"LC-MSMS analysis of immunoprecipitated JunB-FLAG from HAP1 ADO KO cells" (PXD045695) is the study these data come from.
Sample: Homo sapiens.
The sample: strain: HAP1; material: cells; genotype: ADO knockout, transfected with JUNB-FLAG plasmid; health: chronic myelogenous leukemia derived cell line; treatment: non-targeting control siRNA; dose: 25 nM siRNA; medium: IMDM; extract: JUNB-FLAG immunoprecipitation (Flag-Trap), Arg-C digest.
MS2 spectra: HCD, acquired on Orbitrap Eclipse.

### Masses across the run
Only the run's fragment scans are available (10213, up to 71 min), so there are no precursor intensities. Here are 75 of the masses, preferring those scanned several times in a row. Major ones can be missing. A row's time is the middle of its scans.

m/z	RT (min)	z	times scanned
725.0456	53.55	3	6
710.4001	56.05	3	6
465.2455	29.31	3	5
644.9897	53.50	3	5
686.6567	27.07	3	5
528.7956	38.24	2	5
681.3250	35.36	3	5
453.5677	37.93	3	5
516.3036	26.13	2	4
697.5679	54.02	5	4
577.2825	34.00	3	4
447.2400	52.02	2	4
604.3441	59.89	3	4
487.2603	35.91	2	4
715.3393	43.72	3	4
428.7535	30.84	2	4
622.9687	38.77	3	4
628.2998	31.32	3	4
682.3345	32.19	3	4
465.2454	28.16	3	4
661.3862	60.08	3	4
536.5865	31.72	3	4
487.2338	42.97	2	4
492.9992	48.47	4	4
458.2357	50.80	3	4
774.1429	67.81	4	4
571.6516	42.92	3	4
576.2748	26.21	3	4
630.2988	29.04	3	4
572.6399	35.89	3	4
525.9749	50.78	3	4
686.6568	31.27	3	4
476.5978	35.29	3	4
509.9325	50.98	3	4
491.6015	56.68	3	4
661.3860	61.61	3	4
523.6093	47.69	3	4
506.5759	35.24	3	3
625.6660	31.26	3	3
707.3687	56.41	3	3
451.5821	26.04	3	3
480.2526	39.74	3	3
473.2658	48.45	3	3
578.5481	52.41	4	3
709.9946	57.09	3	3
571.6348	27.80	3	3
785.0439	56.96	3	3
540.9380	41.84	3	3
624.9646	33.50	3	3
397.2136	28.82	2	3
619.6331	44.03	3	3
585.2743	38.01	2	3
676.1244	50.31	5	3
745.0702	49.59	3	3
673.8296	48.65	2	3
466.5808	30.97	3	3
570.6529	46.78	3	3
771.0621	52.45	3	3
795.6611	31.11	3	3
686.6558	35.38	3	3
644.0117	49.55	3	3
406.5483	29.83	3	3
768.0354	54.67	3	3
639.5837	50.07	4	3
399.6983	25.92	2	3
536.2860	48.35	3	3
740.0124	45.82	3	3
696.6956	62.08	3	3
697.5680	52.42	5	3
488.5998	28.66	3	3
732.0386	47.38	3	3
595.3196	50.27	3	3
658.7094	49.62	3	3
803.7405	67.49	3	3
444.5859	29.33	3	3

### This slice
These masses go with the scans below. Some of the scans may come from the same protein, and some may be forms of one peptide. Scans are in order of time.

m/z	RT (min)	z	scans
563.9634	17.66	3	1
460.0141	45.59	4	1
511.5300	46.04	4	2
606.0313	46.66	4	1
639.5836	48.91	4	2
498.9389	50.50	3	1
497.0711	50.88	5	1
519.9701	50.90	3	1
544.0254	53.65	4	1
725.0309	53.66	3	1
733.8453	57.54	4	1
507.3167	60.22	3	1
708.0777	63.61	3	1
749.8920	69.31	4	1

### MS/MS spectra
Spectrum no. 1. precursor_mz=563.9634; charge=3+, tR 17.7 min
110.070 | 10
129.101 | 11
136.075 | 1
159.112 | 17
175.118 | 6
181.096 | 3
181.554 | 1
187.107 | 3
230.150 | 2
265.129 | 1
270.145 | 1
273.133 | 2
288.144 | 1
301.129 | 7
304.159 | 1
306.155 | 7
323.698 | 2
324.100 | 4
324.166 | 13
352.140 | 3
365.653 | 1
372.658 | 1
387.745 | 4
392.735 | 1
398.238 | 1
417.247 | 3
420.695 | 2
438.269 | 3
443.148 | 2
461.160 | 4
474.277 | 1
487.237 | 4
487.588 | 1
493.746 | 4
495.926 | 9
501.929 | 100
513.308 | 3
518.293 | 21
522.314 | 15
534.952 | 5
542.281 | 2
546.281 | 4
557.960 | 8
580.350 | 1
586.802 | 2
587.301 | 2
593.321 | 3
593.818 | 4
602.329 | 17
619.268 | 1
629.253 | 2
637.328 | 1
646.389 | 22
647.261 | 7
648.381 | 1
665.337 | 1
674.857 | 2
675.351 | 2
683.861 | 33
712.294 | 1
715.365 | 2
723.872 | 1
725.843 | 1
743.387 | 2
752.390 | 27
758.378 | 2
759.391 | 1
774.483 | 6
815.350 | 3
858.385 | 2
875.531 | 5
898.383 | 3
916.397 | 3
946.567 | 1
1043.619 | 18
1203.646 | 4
Peptide candidates:
1) SVHYC[+57.0215]PATKKTIER 0.99
Protein: DNA replication licensing factor MCM3 (MCM3, P25205)
Fragment annotation: imm(H) at 110.070, imm(Y) at 136.075, a2 at 159.112, y1 at 175.118, b2 at 187.107, internal-TK at 230.150, internal-PAT at 270.145, internal-HY-CO at 273.133, internal-HY at 301.129, y2 at 304.159, b3-H2O at 306.155, y5^2 at 323.698, internal-YC[+57.0215] at 324.100, b3 at 324.166, b6^2 at 372.658, y6^2 at 387.745, internal-PATK at 398.238, y3 at 417.247, y7^2 at 438.269, internal-HYC[+57.0215] at 461.160, y12^3 at 501.929, y9-H2O^2 at 513.308, y4 at 518.293, y9^2 at 522.314, y13^3 at 534.952, p-H2O^3 at 557.960, b10^2 at 586.802, b10^2 M+1 at 587.301, y10-H2O^2 at 593.321, y10-NH3^2 at 593.818, y10^2 at 602.329, a5 at 619.268, b5-H2O at 629.253, y5 at 646.389, b5 at 647.261, y11-H2O^2 at 674.857, y11-NH3^2 at 675.351, y11^2 at 683.861, y12-H2O^2 at 743.387, y12^2 at 752.390, b13^2 at 758.378, y6 at 774.483, b7 at 815.350, y7 at 875.531, b8-H2O at 898.383, b8 at 916.397, y8 at 946.567, y9 at 1043.619, y10 at 1203.646

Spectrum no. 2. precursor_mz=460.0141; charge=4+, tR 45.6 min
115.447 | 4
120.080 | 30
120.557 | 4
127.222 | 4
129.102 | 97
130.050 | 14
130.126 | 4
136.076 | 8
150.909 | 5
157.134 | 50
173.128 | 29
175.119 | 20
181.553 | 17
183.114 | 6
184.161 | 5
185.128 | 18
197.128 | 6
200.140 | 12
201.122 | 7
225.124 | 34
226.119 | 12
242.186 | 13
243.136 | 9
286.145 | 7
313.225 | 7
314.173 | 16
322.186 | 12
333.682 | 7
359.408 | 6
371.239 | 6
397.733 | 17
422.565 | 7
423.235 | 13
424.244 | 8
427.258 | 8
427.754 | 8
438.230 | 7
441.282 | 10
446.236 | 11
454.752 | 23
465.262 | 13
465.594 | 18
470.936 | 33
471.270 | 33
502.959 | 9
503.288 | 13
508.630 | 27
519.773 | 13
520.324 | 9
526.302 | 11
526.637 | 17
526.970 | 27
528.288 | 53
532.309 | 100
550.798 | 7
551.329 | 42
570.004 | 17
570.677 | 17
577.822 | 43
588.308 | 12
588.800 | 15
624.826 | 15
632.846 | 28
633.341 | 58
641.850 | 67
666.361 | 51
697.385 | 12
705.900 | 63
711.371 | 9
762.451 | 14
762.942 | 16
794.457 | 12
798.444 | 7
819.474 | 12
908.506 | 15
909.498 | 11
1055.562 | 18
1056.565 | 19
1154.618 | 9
Peptide candidates: not identified

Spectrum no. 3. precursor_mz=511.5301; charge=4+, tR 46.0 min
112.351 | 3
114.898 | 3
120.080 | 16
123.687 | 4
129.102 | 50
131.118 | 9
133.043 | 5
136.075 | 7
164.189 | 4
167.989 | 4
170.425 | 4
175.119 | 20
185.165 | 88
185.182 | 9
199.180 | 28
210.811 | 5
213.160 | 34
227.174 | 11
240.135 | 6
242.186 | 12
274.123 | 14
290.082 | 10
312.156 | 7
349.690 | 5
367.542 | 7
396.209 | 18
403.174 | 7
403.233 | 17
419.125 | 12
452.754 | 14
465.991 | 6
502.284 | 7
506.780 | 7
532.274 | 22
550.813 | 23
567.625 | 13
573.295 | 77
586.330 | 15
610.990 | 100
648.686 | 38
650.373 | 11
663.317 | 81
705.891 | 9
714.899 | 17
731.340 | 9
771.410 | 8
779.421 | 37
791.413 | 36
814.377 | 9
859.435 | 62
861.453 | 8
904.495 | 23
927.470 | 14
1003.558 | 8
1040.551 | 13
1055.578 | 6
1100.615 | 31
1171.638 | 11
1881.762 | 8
Peptide candidates:
1) VLIC[+57.0215]EEKAPVLKMELDR 0.99
Protein: WD repeat-containing protein 48 (WDR48, Q8TAF3)
Fragment annotation: imm(C(cam)) at 133.043, y1 at 175.119, a2 at 185.165, internal-LI-CO at 199.180, b2 at 213.160, internal-LI at 227.174, internal-LK at 242.186, internal-IC[+57.0215] at 274.123, internal-C[+57.0215]E at 290.082, y9^3 at 367.542, y6^2 at 396.209, y3 at 403.233, internal-C[+57.0215]EE at 419.125, y7^2 at 452.754, y8^2 at 502.284, y4 at 532.274, y9^2 at 550.813, y14^3 at 573.295, y10^2 at 586.330, y15^3 at 610.990, y16^3 at 648.686, y11^2 at 650.373, y5 at 663.317, y12-H2O^2 at 705.891, y12^2 at 714.899, y13^2 at 779.421, y6 at 791.413, y14^2 at 859.435, y7 at 904.495, y8 at 1003.558, b9 at 1040.551, y9 at 1100.615, y10 at 1171.638

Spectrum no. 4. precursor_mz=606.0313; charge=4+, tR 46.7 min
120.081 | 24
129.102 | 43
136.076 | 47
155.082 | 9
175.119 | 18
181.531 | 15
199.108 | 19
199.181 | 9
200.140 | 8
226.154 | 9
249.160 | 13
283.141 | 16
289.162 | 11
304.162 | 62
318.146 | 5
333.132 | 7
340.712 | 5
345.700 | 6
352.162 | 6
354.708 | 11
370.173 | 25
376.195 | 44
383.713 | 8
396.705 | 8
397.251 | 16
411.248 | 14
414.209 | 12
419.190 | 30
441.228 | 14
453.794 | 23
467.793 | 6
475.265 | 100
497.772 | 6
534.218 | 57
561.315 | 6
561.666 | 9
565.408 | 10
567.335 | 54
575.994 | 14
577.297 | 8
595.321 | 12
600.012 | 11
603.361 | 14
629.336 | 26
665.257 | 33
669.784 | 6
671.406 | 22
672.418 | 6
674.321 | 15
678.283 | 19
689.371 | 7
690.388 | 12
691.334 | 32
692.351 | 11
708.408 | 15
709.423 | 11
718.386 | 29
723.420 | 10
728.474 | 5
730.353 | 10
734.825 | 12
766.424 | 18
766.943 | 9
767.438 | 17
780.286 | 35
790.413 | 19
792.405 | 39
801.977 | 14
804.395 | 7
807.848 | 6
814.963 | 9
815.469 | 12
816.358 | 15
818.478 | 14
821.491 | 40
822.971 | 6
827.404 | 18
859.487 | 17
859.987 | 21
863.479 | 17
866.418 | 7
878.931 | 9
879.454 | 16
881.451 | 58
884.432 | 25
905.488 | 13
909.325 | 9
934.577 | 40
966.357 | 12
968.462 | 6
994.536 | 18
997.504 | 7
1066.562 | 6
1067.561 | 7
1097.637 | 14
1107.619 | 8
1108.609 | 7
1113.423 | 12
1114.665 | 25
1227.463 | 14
Peptide candidates:
1) AKEFTNVYIKNFGEDMDDER 0.99
Protein: Polyadenylate-binding protein 1 (PABPC1, P11940)
Fragment annotation: imm(F) at 120.081, imm(Y) at 136.076, y1 at 175.119, b2 at 200.140, y2 at 304.162, y5^2 at 333.132, y3 at 419.190, y4 at 534.218, b5 at 577.297, y5 at 665.257, b6-NH3 at 674.321, y11^2 at 678.283, y12^2 at 734.825, y6 at 780.286, b7 at 790.413, y13-NH3^2 at 807.848, y13^2 at 816.358, b15^2 at 878.931, y7 at 909.325, y8 at 966.357, b9 at 1066.562, b9 M+1 at 1067.561, y9 at 1113.423, y10 at 1227.463
Likely also present: KITSQIFIGPTYYQR (3+), giving y5 at 730.353, b7 at 818.478, y6 at 827.404, y7 at 884.432

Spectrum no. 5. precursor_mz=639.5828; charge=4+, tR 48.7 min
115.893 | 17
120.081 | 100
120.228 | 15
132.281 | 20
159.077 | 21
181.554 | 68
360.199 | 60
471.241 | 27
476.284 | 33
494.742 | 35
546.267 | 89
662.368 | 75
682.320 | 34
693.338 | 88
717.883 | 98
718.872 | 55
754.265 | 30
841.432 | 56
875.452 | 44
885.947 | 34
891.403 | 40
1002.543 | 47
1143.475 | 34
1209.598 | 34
Peptide candidates:
1) VQKGNGYFQVPPHTPVIFGEAGGR 0.90
Protein: WD repeat-containing protein 48 (WDR48, Q8TAF3)
Fragment annotation: imm(F) at 120.081, y4 at 360.199, y6 at 546.267, y7 at 693.338, y14^2 at 717.883, b16^2 at 875.452, y10 at 1002.543

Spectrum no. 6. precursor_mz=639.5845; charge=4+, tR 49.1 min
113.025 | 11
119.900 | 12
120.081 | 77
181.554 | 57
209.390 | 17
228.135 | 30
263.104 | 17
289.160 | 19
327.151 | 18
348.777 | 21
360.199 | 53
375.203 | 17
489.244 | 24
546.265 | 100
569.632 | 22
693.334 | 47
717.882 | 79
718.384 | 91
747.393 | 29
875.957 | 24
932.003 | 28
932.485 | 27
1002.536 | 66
Same precursor as scan 5 and at about the same time. Recurring here: that scan's y4, y6, y7, y10 and y14^2.
Peptide candidates:
1) VQKGNGYFQVPPHTPVIFGEAGGR 0.90
Protein: WD repeat-containing protein 48 (WDR48, Q8TAF3)
Fragment annotation: imm(F) at 120.081, b2 at 228.135, y3 at 289.160, y4 at 360.199, internal-FQV at 375.203, y5 at 489.244, y6 at 546.265, y7 at 693.334, y14^2 at 717.882, y14^2 M+1 at 718.384, b17^2 at 932.003, y10 at 1002.536

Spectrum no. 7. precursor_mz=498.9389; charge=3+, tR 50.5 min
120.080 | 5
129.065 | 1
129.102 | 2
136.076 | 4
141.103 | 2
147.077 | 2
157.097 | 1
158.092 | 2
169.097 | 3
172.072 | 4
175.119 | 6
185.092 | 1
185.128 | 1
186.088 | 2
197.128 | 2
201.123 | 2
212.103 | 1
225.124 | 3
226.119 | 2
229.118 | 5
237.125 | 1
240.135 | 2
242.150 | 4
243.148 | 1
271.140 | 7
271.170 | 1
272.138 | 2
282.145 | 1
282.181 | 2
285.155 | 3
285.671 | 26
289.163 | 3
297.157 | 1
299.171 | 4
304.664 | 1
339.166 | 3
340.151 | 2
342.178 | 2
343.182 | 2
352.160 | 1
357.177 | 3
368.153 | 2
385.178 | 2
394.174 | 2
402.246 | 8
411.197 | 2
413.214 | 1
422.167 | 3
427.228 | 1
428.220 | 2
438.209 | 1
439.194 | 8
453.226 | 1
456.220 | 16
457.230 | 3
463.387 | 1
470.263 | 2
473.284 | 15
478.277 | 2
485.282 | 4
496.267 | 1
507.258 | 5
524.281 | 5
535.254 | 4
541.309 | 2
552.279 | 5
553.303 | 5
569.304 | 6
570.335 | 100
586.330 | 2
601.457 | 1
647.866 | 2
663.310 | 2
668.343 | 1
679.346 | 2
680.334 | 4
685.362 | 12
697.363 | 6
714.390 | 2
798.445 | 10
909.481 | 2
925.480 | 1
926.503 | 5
Peptide candidates:
1) NGVNALQLDPALNR 0.99
Protein: WD repeat-containing protein 48 (WDR48, Q8TAF3)
Fragment annotation: internal-GV-CO at 129.102, internal-PA-CO at 141.103, internal-GV at 157.097, y1-NH3 at 158.092, internal-PA at 169.097, b2 at 172.072, y1 at 175.119, internal-AL at 185.128, internal-NA at 186.088, internal-LD-CO at 201.123, internal-LD at 229.118, internal-LQ at 242.150, a3 at 243.148, b3 at 271.140, y2-NH3 at 272.138, internal-PAL at 282.181, internal-VNA at 285.155, y5^2 at 285.671, y2 at 289.163, internal-NAL at 299.171, internal-GVNA at 342.178, y6^2 at 343.182, internal-QLD at 357.177, b4-NH3 at 368.153, b4 at 385.178, y3 at 402.246, internal-NALQ at 427.228, b5-H2O at 438.209, b5-NH3 at 439.194, b5 at 456.220, internal-LQLD at 470.263, y4 at 473.284, a6 at 541.309, b6-NH3 at 552.279, y5-NH3 at 553.303, b6 at 569.304, y5 at 570.335, y6-NH3 at 668.343, b7-H2O at 679.346, b7-NH3 at 680.334, y6 at 685.362, b7 at 697.363, y7 at 798.445, y8-NH3 at 909.481, b9 at 925.480, y8 at 926.503

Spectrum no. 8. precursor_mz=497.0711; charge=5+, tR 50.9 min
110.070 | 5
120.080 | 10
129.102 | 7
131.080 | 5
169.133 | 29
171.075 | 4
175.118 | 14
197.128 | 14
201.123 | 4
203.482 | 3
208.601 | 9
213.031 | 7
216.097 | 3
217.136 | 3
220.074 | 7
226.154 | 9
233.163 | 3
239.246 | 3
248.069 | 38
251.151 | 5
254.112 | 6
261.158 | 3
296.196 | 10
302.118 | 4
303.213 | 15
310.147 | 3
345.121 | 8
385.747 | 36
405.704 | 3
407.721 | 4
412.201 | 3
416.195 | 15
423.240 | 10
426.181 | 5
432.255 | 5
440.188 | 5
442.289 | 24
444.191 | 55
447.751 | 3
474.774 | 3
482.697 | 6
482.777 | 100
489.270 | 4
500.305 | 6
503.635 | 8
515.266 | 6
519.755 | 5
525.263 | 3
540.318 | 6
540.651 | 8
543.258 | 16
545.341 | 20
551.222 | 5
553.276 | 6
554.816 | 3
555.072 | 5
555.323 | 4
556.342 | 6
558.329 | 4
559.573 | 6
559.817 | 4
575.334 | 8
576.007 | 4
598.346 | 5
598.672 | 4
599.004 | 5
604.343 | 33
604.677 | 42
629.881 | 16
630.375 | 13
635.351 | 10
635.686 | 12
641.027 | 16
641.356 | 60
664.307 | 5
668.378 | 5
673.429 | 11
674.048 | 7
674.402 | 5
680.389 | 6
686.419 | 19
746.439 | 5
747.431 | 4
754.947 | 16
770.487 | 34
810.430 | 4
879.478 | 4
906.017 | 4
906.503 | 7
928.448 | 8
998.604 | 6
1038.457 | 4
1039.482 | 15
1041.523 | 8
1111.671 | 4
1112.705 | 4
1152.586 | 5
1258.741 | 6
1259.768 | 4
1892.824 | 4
Peptide candidates:
1) SC[+57.0215]PVVQSSQHLFLDLPKLEKR 0.99
Protein: Methionine--tRNA ligase, cytoplasmic (MARS1, P56192)
Fragment annotation: imm(H) at 110.070, imm(F) at 120.080, internal-PV-CO at 169.133, y1 at 175.118, internal-PV at 197.128, internal-QS at 216.097, a2 at 220.074, internal-PK at 226.154, internal-LF-CO at 233.163, b2 at 248.069, internal-HL at 251.151, internal-LF at 261.158, internal-PVV at 296.196, y2 at 303.213, b3 at 345.121, y6^2 at 385.747, a4 at 416.195, b4-H2O at 426.181, y3 at 432.255, internal-SSQH at 440.188, y7^2 at 442.289, b4 at 444.191, internal-LFLD at 489.270, y12^3 at 503.635, a5 at 515.266, b5 at 543.258, y4 at 545.341, y9^2 at 556.342, y14^3 at 575.334, y15^3 at 604.343, y15^3 M+1 at 604.677, y10^2 at 629.881, y5 at 673.429, y11^2 at 686.419, y12-NH3^2 at 746.439, y12^2 at 754.947, y6 at 770.487, y15^2 at 906.017, y8 at 998.604, y9 at 1111.671, y10 at 1258.741

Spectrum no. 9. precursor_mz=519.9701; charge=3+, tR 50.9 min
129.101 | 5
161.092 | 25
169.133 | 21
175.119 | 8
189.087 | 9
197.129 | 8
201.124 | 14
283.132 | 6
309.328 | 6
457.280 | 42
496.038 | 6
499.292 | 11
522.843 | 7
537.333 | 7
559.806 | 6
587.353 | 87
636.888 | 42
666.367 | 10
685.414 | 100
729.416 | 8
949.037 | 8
Peptide candidates:
1) TSPVTARTLETLIR 0.90
Protein: DNA replication licensing factor MCM3 (MCM3, P25205)
Fragment annotation: a2 at 161.092, internal-PV-CO at 169.133, y1 at 175.119, b2 at 189.087, internal-PV at 197.129, internal-VT at 201.124, y12^3 at 457.280, y10^2 at 587.353, y11^2 at 636.888, y12^2 at 685.414

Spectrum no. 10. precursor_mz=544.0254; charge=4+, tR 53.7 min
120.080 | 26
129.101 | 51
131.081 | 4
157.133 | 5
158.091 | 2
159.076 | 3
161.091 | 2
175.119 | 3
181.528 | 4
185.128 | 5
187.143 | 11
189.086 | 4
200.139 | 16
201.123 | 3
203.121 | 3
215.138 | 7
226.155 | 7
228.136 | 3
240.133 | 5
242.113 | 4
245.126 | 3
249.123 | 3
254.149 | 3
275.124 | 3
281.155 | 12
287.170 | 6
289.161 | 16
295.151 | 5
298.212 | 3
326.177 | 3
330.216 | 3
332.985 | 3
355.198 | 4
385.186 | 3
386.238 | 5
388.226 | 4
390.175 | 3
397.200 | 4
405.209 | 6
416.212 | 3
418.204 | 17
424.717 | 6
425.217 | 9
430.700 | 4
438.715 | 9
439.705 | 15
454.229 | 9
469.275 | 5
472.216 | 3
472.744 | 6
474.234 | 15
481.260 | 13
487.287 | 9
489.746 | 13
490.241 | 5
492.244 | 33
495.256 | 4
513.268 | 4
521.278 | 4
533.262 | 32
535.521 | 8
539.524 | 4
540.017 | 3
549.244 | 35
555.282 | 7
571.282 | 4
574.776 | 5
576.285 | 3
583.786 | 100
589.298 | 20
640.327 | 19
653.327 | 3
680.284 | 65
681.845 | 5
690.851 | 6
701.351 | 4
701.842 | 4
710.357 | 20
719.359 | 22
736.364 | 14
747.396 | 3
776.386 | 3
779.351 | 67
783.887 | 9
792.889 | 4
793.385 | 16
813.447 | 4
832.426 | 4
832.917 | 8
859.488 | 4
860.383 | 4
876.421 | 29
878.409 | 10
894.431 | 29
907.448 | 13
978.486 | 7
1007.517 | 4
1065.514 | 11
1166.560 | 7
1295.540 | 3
Peptide candidates:
1) KEFSPFGTITSAKVMMEGGR 0.99
Protein: Polyadenylate-binding protein 1 (PABPC1, P11940)
Fragment annotation: imm(F) at 120.080, internal-GT-CO at 131.081, y1-NH3 at 158.091, internal-GT at 159.076, internal-TS-CO at 161.091, y1 at 175.119, internal-TI-CO at 187.143, internal-TS at 189.086, internal-AK at 200.139, internal-TI at 215.138, b2-H2O at 240.133, internal-PF at 245.126, y5^2 at 275.124, internal-SAK at 287.170, y3 at 289.161, b5^2 at 295.151, internal-SAKV at 386.238, y7^2 at 390.175, b7^2 at 397.200, b3 at 405.209, y4 at 418.204, b8-H2O^2 at 438.715, y8^2 at 454.229, b4-H2O at 474.234, y9^2 at 489.746, b4 at 492.244, b9-H2O^2 at 495.256, y10^2 at 533.262, p-H2O^4 at 539.524, y5 at 549.244, b5-H2O at 571.282, y11-H2O^2 at 574.776, y11^2 at 583.786, b5 at 589.298, y12^2 at 640.327, y6 at 680.284, y13-H2O^2 at 681.845, y13^2 at 690.851, y14-H2O^2 at 710.357, y14^2 at 719.359, b6 at 736.364, b14^2 at 747.396, y7 at 779.351, y15-H2O^2 at 783.887, y15^2 at 792.889, b7 at 793.385, y16-H2O^2 at 832.426, y16-NH3^2 at 832.917, b8-H2O at 876.421, b8 at 894.431, y8 at 907.448, y9 at 978.486, b9 at 1007.517, y10 at 1065.514, y11 at 1166.560

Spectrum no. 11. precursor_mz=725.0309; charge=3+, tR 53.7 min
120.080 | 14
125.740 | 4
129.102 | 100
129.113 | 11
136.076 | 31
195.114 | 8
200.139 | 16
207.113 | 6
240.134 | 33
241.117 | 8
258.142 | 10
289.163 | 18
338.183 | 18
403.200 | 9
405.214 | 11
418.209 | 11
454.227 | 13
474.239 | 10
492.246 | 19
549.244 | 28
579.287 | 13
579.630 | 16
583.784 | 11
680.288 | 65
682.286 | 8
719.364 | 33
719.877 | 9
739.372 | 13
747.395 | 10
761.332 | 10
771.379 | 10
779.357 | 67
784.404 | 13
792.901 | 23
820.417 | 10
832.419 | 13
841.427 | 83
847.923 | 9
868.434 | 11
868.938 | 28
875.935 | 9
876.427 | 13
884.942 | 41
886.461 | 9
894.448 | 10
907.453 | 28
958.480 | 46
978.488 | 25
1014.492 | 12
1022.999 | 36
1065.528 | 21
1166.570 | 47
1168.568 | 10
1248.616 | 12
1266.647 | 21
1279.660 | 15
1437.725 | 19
The same neutral mass as scan 10, in a different charge state and at about the same time. Shared peaks include scan 10's y8, y8^2, y9, y10, y11, y11^2, y14^2 and y15^2.
Peptide candidates:
1) KEFSPFGTITSAKVMMEGGR 0.99
Protein: Polyadenylate-binding protein 1 (PABPC1, P11940)
Fragment annotation: imm(F) at 120.080, imm(R) at 129.113, internal-AK at 200.139, b2-H2O at 240.134, b2-NH3 at 241.117, b2 at 258.142, y3 at 289.163, internal-PFGT at 403.200, b3 at 405.214, y4 at 418.209, y8^2 at 454.227, b4-H2O at 474.239, b4 at 492.246, y5 at 549.244, y11^2 at 583.784, y6 at 680.288, y14^2 at 719.364, b14^2 at 747.395, y7 at 779.357, y15^2 at 792.901, y16-H2O^2 at 832.419, y16^2 at 841.427, y17-H2O^2 at 875.935, b8-H2O at 876.427, y17^2 at 884.942, b8 at 894.448, y8 at 907.453, y18^2 at 958.480, y9 at 978.488, y19-NH3^2 at 1014.492, y19^2 at 1022.999, y10 at 1065.528, y11 at 1166.570, b12-H2O at 1248.616, b12 at 1266.647, y12 at 1279.660, y14 at 1437.725

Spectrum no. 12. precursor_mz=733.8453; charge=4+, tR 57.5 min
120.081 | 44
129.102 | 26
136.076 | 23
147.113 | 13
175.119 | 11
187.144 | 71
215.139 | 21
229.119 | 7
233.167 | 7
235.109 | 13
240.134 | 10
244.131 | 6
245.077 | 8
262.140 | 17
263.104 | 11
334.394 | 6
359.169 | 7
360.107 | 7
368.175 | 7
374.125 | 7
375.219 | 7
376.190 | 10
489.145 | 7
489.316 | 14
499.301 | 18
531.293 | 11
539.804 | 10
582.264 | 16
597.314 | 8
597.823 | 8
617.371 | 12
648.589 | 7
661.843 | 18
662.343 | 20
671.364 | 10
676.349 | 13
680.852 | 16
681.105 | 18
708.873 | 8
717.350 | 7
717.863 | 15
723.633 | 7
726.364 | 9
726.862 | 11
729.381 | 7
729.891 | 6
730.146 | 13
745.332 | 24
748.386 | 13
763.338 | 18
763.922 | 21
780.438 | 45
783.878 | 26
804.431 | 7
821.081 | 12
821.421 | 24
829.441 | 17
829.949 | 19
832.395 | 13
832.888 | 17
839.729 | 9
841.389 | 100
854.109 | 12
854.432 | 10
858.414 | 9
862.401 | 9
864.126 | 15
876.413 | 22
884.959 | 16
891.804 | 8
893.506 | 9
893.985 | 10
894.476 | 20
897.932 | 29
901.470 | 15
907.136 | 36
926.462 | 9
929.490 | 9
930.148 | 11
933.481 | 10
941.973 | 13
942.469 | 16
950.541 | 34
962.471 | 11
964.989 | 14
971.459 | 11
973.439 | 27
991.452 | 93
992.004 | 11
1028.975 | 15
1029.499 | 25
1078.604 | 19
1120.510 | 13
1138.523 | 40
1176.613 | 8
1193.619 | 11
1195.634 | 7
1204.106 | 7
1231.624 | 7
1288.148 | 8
Peptide candidates:
1) EAQRDYLDFLDDEEDQGIYQSKVR 0.99
Protein: DNA replication licensing factor MCM3 (MCM3, P25205)
Fragment annotation: imm(F) at 120.081, imm(Y) at 136.076, y1 at 175.119, internal-LD at 229.119, internal-DF-CO at 235.109, internal-DE at 245.077, internal-DF at 263.104, internal-DDE at 360.107, internal-LDF at 376.190, internal-DDEE at 489.145, y4 at 489.316, y9-NH3^2 at 531.293, y9^2 at 539.804, b5-H2O at 582.264, y10^2 at 597.314, y5 at 617.371, y11^2 at 661.843, y11^2 M+1 at 662.343, y12-H2O^2 at 717.350, y12^2 at 726.364, y12^2 M+1 at 726.862, b6-H2O at 745.332, b6 at 763.338, y6 at 780.438, y13^2 at 783.878, y14-H2O^2 at 832.395, y14-NH3^2 at 832.888, y14^2 at 841.389, b7-H2O at 858.414, b7 at 876.413, y7 at 893.506, y15^2 at 897.932, y8 at 950.541, y16-H2O^2 at 962.471, y16^2 at 971.459, b8-H2O at 973.439, b8 at 991.452, y17^2 at 1028.975, y9 at 1078.604, b9-H2O at 1120.510, b9 at 1138.523, y10-NH3 at 1176.613, y10 at 1193.619

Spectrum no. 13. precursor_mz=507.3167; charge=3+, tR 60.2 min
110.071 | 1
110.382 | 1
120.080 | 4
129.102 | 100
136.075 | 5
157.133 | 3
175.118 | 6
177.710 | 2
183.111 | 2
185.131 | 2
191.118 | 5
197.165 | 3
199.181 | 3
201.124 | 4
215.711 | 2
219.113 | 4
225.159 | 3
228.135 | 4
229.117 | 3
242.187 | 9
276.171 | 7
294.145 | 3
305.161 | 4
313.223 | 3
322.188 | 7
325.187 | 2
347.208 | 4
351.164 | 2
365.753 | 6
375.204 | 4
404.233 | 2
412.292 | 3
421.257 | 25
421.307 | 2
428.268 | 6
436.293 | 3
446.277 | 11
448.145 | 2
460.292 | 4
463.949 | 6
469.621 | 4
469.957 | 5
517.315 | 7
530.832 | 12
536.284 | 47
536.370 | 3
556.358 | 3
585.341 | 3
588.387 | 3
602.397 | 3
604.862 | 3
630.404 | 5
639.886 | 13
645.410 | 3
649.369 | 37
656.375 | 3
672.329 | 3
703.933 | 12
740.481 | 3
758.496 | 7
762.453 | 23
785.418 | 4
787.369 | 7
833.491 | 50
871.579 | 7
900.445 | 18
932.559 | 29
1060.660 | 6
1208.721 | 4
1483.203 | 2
Peptide candidates:
1) LKAFKVALLDVFR 0.99
Protein: DNA replication licensing factor MCM3 (MCM3, P25205)
Fragment annotation: imm(F) at 120.080, internal-AL-CO at 157.133, y1 at 175.118, internal-AL at 185.131, internal-AF-CO at 191.118, internal-LD-CO at 201.124, internal-AF at 219.113, b2-NH3 at 225.159, internal-LD at 229.117, b2 at 242.187, internal-FK at 276.171, y2-NH3 at 305.161, b3 at 313.223, y2 at 322.188, y5^2 at 325.187, internal-KAF at 347.208, y3-NH3 at 404.233, internal-KVAL at 412.292, y3 at 421.257, b8^2 at 436.293, internal-AFKV at 446.277, b4 at 460.292, y12^3 at 469.621, y12^3 M+1 at 469.957, y9^2 at 530.832, y4 at 536.284, b5 at 588.387, y11^2 at 639.886, y5 at 649.369, y12^2 at 703.933, b7-H2O at 740.481, b7 at 758.496, y6 at 762.453, y7 at 833.491, b8 at 871.579, y8 at 932.559, y9 at 1060.660

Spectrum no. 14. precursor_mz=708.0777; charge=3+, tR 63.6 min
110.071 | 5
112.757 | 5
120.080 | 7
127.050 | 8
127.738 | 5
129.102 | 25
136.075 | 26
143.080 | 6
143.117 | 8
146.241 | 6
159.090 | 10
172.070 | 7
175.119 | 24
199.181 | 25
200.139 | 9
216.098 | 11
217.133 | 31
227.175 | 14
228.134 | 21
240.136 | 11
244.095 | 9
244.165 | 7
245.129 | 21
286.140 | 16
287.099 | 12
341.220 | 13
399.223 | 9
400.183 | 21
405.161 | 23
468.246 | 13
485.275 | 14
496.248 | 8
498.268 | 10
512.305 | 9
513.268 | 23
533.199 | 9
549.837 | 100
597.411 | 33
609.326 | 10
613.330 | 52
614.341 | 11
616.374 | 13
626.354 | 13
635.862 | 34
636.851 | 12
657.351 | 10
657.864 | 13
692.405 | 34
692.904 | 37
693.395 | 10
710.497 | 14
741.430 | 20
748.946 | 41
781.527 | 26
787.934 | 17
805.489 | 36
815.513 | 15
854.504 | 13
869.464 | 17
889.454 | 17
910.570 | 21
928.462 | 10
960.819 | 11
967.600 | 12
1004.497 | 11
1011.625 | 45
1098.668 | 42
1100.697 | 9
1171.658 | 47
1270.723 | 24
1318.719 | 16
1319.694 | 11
Peptide candidates:
1) GDINILLIGDPSVAKSQLLR 0.99
Protein: DNA replication licensing factor MCM3 (MCM3, P25205)
Fragment annotation: y1 at 175.119, b3 at 286.140, internal-INI at 341.220, internal-LIGD at 399.223, b4 at 400.183, a5 at 485.275, b5 at 513.268, y10^2 at 549.837, b6-NH3 at 609.326, y5 at 616.374, b6 at 626.354, y12^2 at 635.862, y13^2 at 692.405, y13^2 M+1 at 692.904, y14^2 at 748.946, y15^2 at 805.489, y7 at 815.513, y10 at 1098.668, y12 at 1270.723

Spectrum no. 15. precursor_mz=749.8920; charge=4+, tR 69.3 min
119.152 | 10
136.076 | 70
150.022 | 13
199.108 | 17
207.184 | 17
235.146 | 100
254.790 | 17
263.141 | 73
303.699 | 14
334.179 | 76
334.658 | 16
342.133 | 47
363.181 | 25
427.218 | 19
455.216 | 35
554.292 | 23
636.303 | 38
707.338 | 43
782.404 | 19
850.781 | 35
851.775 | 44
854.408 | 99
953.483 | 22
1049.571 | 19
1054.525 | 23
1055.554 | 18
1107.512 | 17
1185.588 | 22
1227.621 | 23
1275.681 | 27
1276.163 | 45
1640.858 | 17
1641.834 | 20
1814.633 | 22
Peptide candidates:
1) VYALPEDLVEVKPKMVMTVFAC[+57.0215]LMGR 0.90
Protein: Plastin-3 (PLS3, P13797)
Fragment annotation: imm(Y) at 136.076, a2 at 235.146, b2 at 263.141, b3 at 334.179, internal-PED at 342.133, y3 at 363.181, internal-LPED at 455.216, y5 at 636.303, y6 at 707.338, y22^3 at 850.781, y7 at 854.408, y8 at 953.483, y9 at 1054.525

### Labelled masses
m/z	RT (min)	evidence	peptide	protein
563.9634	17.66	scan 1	SVHYC[+57.0215]PATKKTIER	MCM3
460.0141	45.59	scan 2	unknown	-
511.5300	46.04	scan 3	VLIC[+57.0215]EEKAPVLKMELDR	WDR48
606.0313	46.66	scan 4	AKEFTNVYIKNFGEDMDDER	PABPC1
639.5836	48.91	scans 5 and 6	VQKGNGYFQVPPHTPVIFGEAGGR	WDR48
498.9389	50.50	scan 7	NGVNALQLDPALNR	WDR48
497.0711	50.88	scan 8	SC[+57.0215]PVVQSSQHLFLDLPKLEKR	MARS1
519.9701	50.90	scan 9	TSPVTARTLETLIR	MCM3
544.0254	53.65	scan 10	KEFSPFGTITSAKVMMEGGR	PABPC1
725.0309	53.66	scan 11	KEFSPFGTITSAKVMMEGGR	PABPC1
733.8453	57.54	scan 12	EAQRDYLDFLDDEEDQGIYQSKVR	MCM3
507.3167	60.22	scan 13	LKAFKVALLDVFR	MCM3
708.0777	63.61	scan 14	GDINILLIGDPSVAKSQLLR	MCM3
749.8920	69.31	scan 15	VYALPEDLVEVKPKMVMTVFAC[+57.0215]LMGR	PLS3

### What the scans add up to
- Scans 1, 9, 12, 13 and 14: 5 peptides of DNA replication licensing factor MCM3 (MCM3, P25205). These scans cover residues 14-37, 144-157, 337-356, 610-623 and 744-756 of its 808 residues.
- Scans 3, 5, 6 and 7: 3 peptides of WD repeat-containing protein 48 (WDR48, Q8TAF3). These scans cover residues 31-44, 288-304 and 500-523 of its 677 residues.
- Scans 4, 10 and 11: 2 peptides of Polyadenylate-binding protein 1 (PABPC1, P11940). These scans cover residues 187-206 and 312-331 of its 636 residues.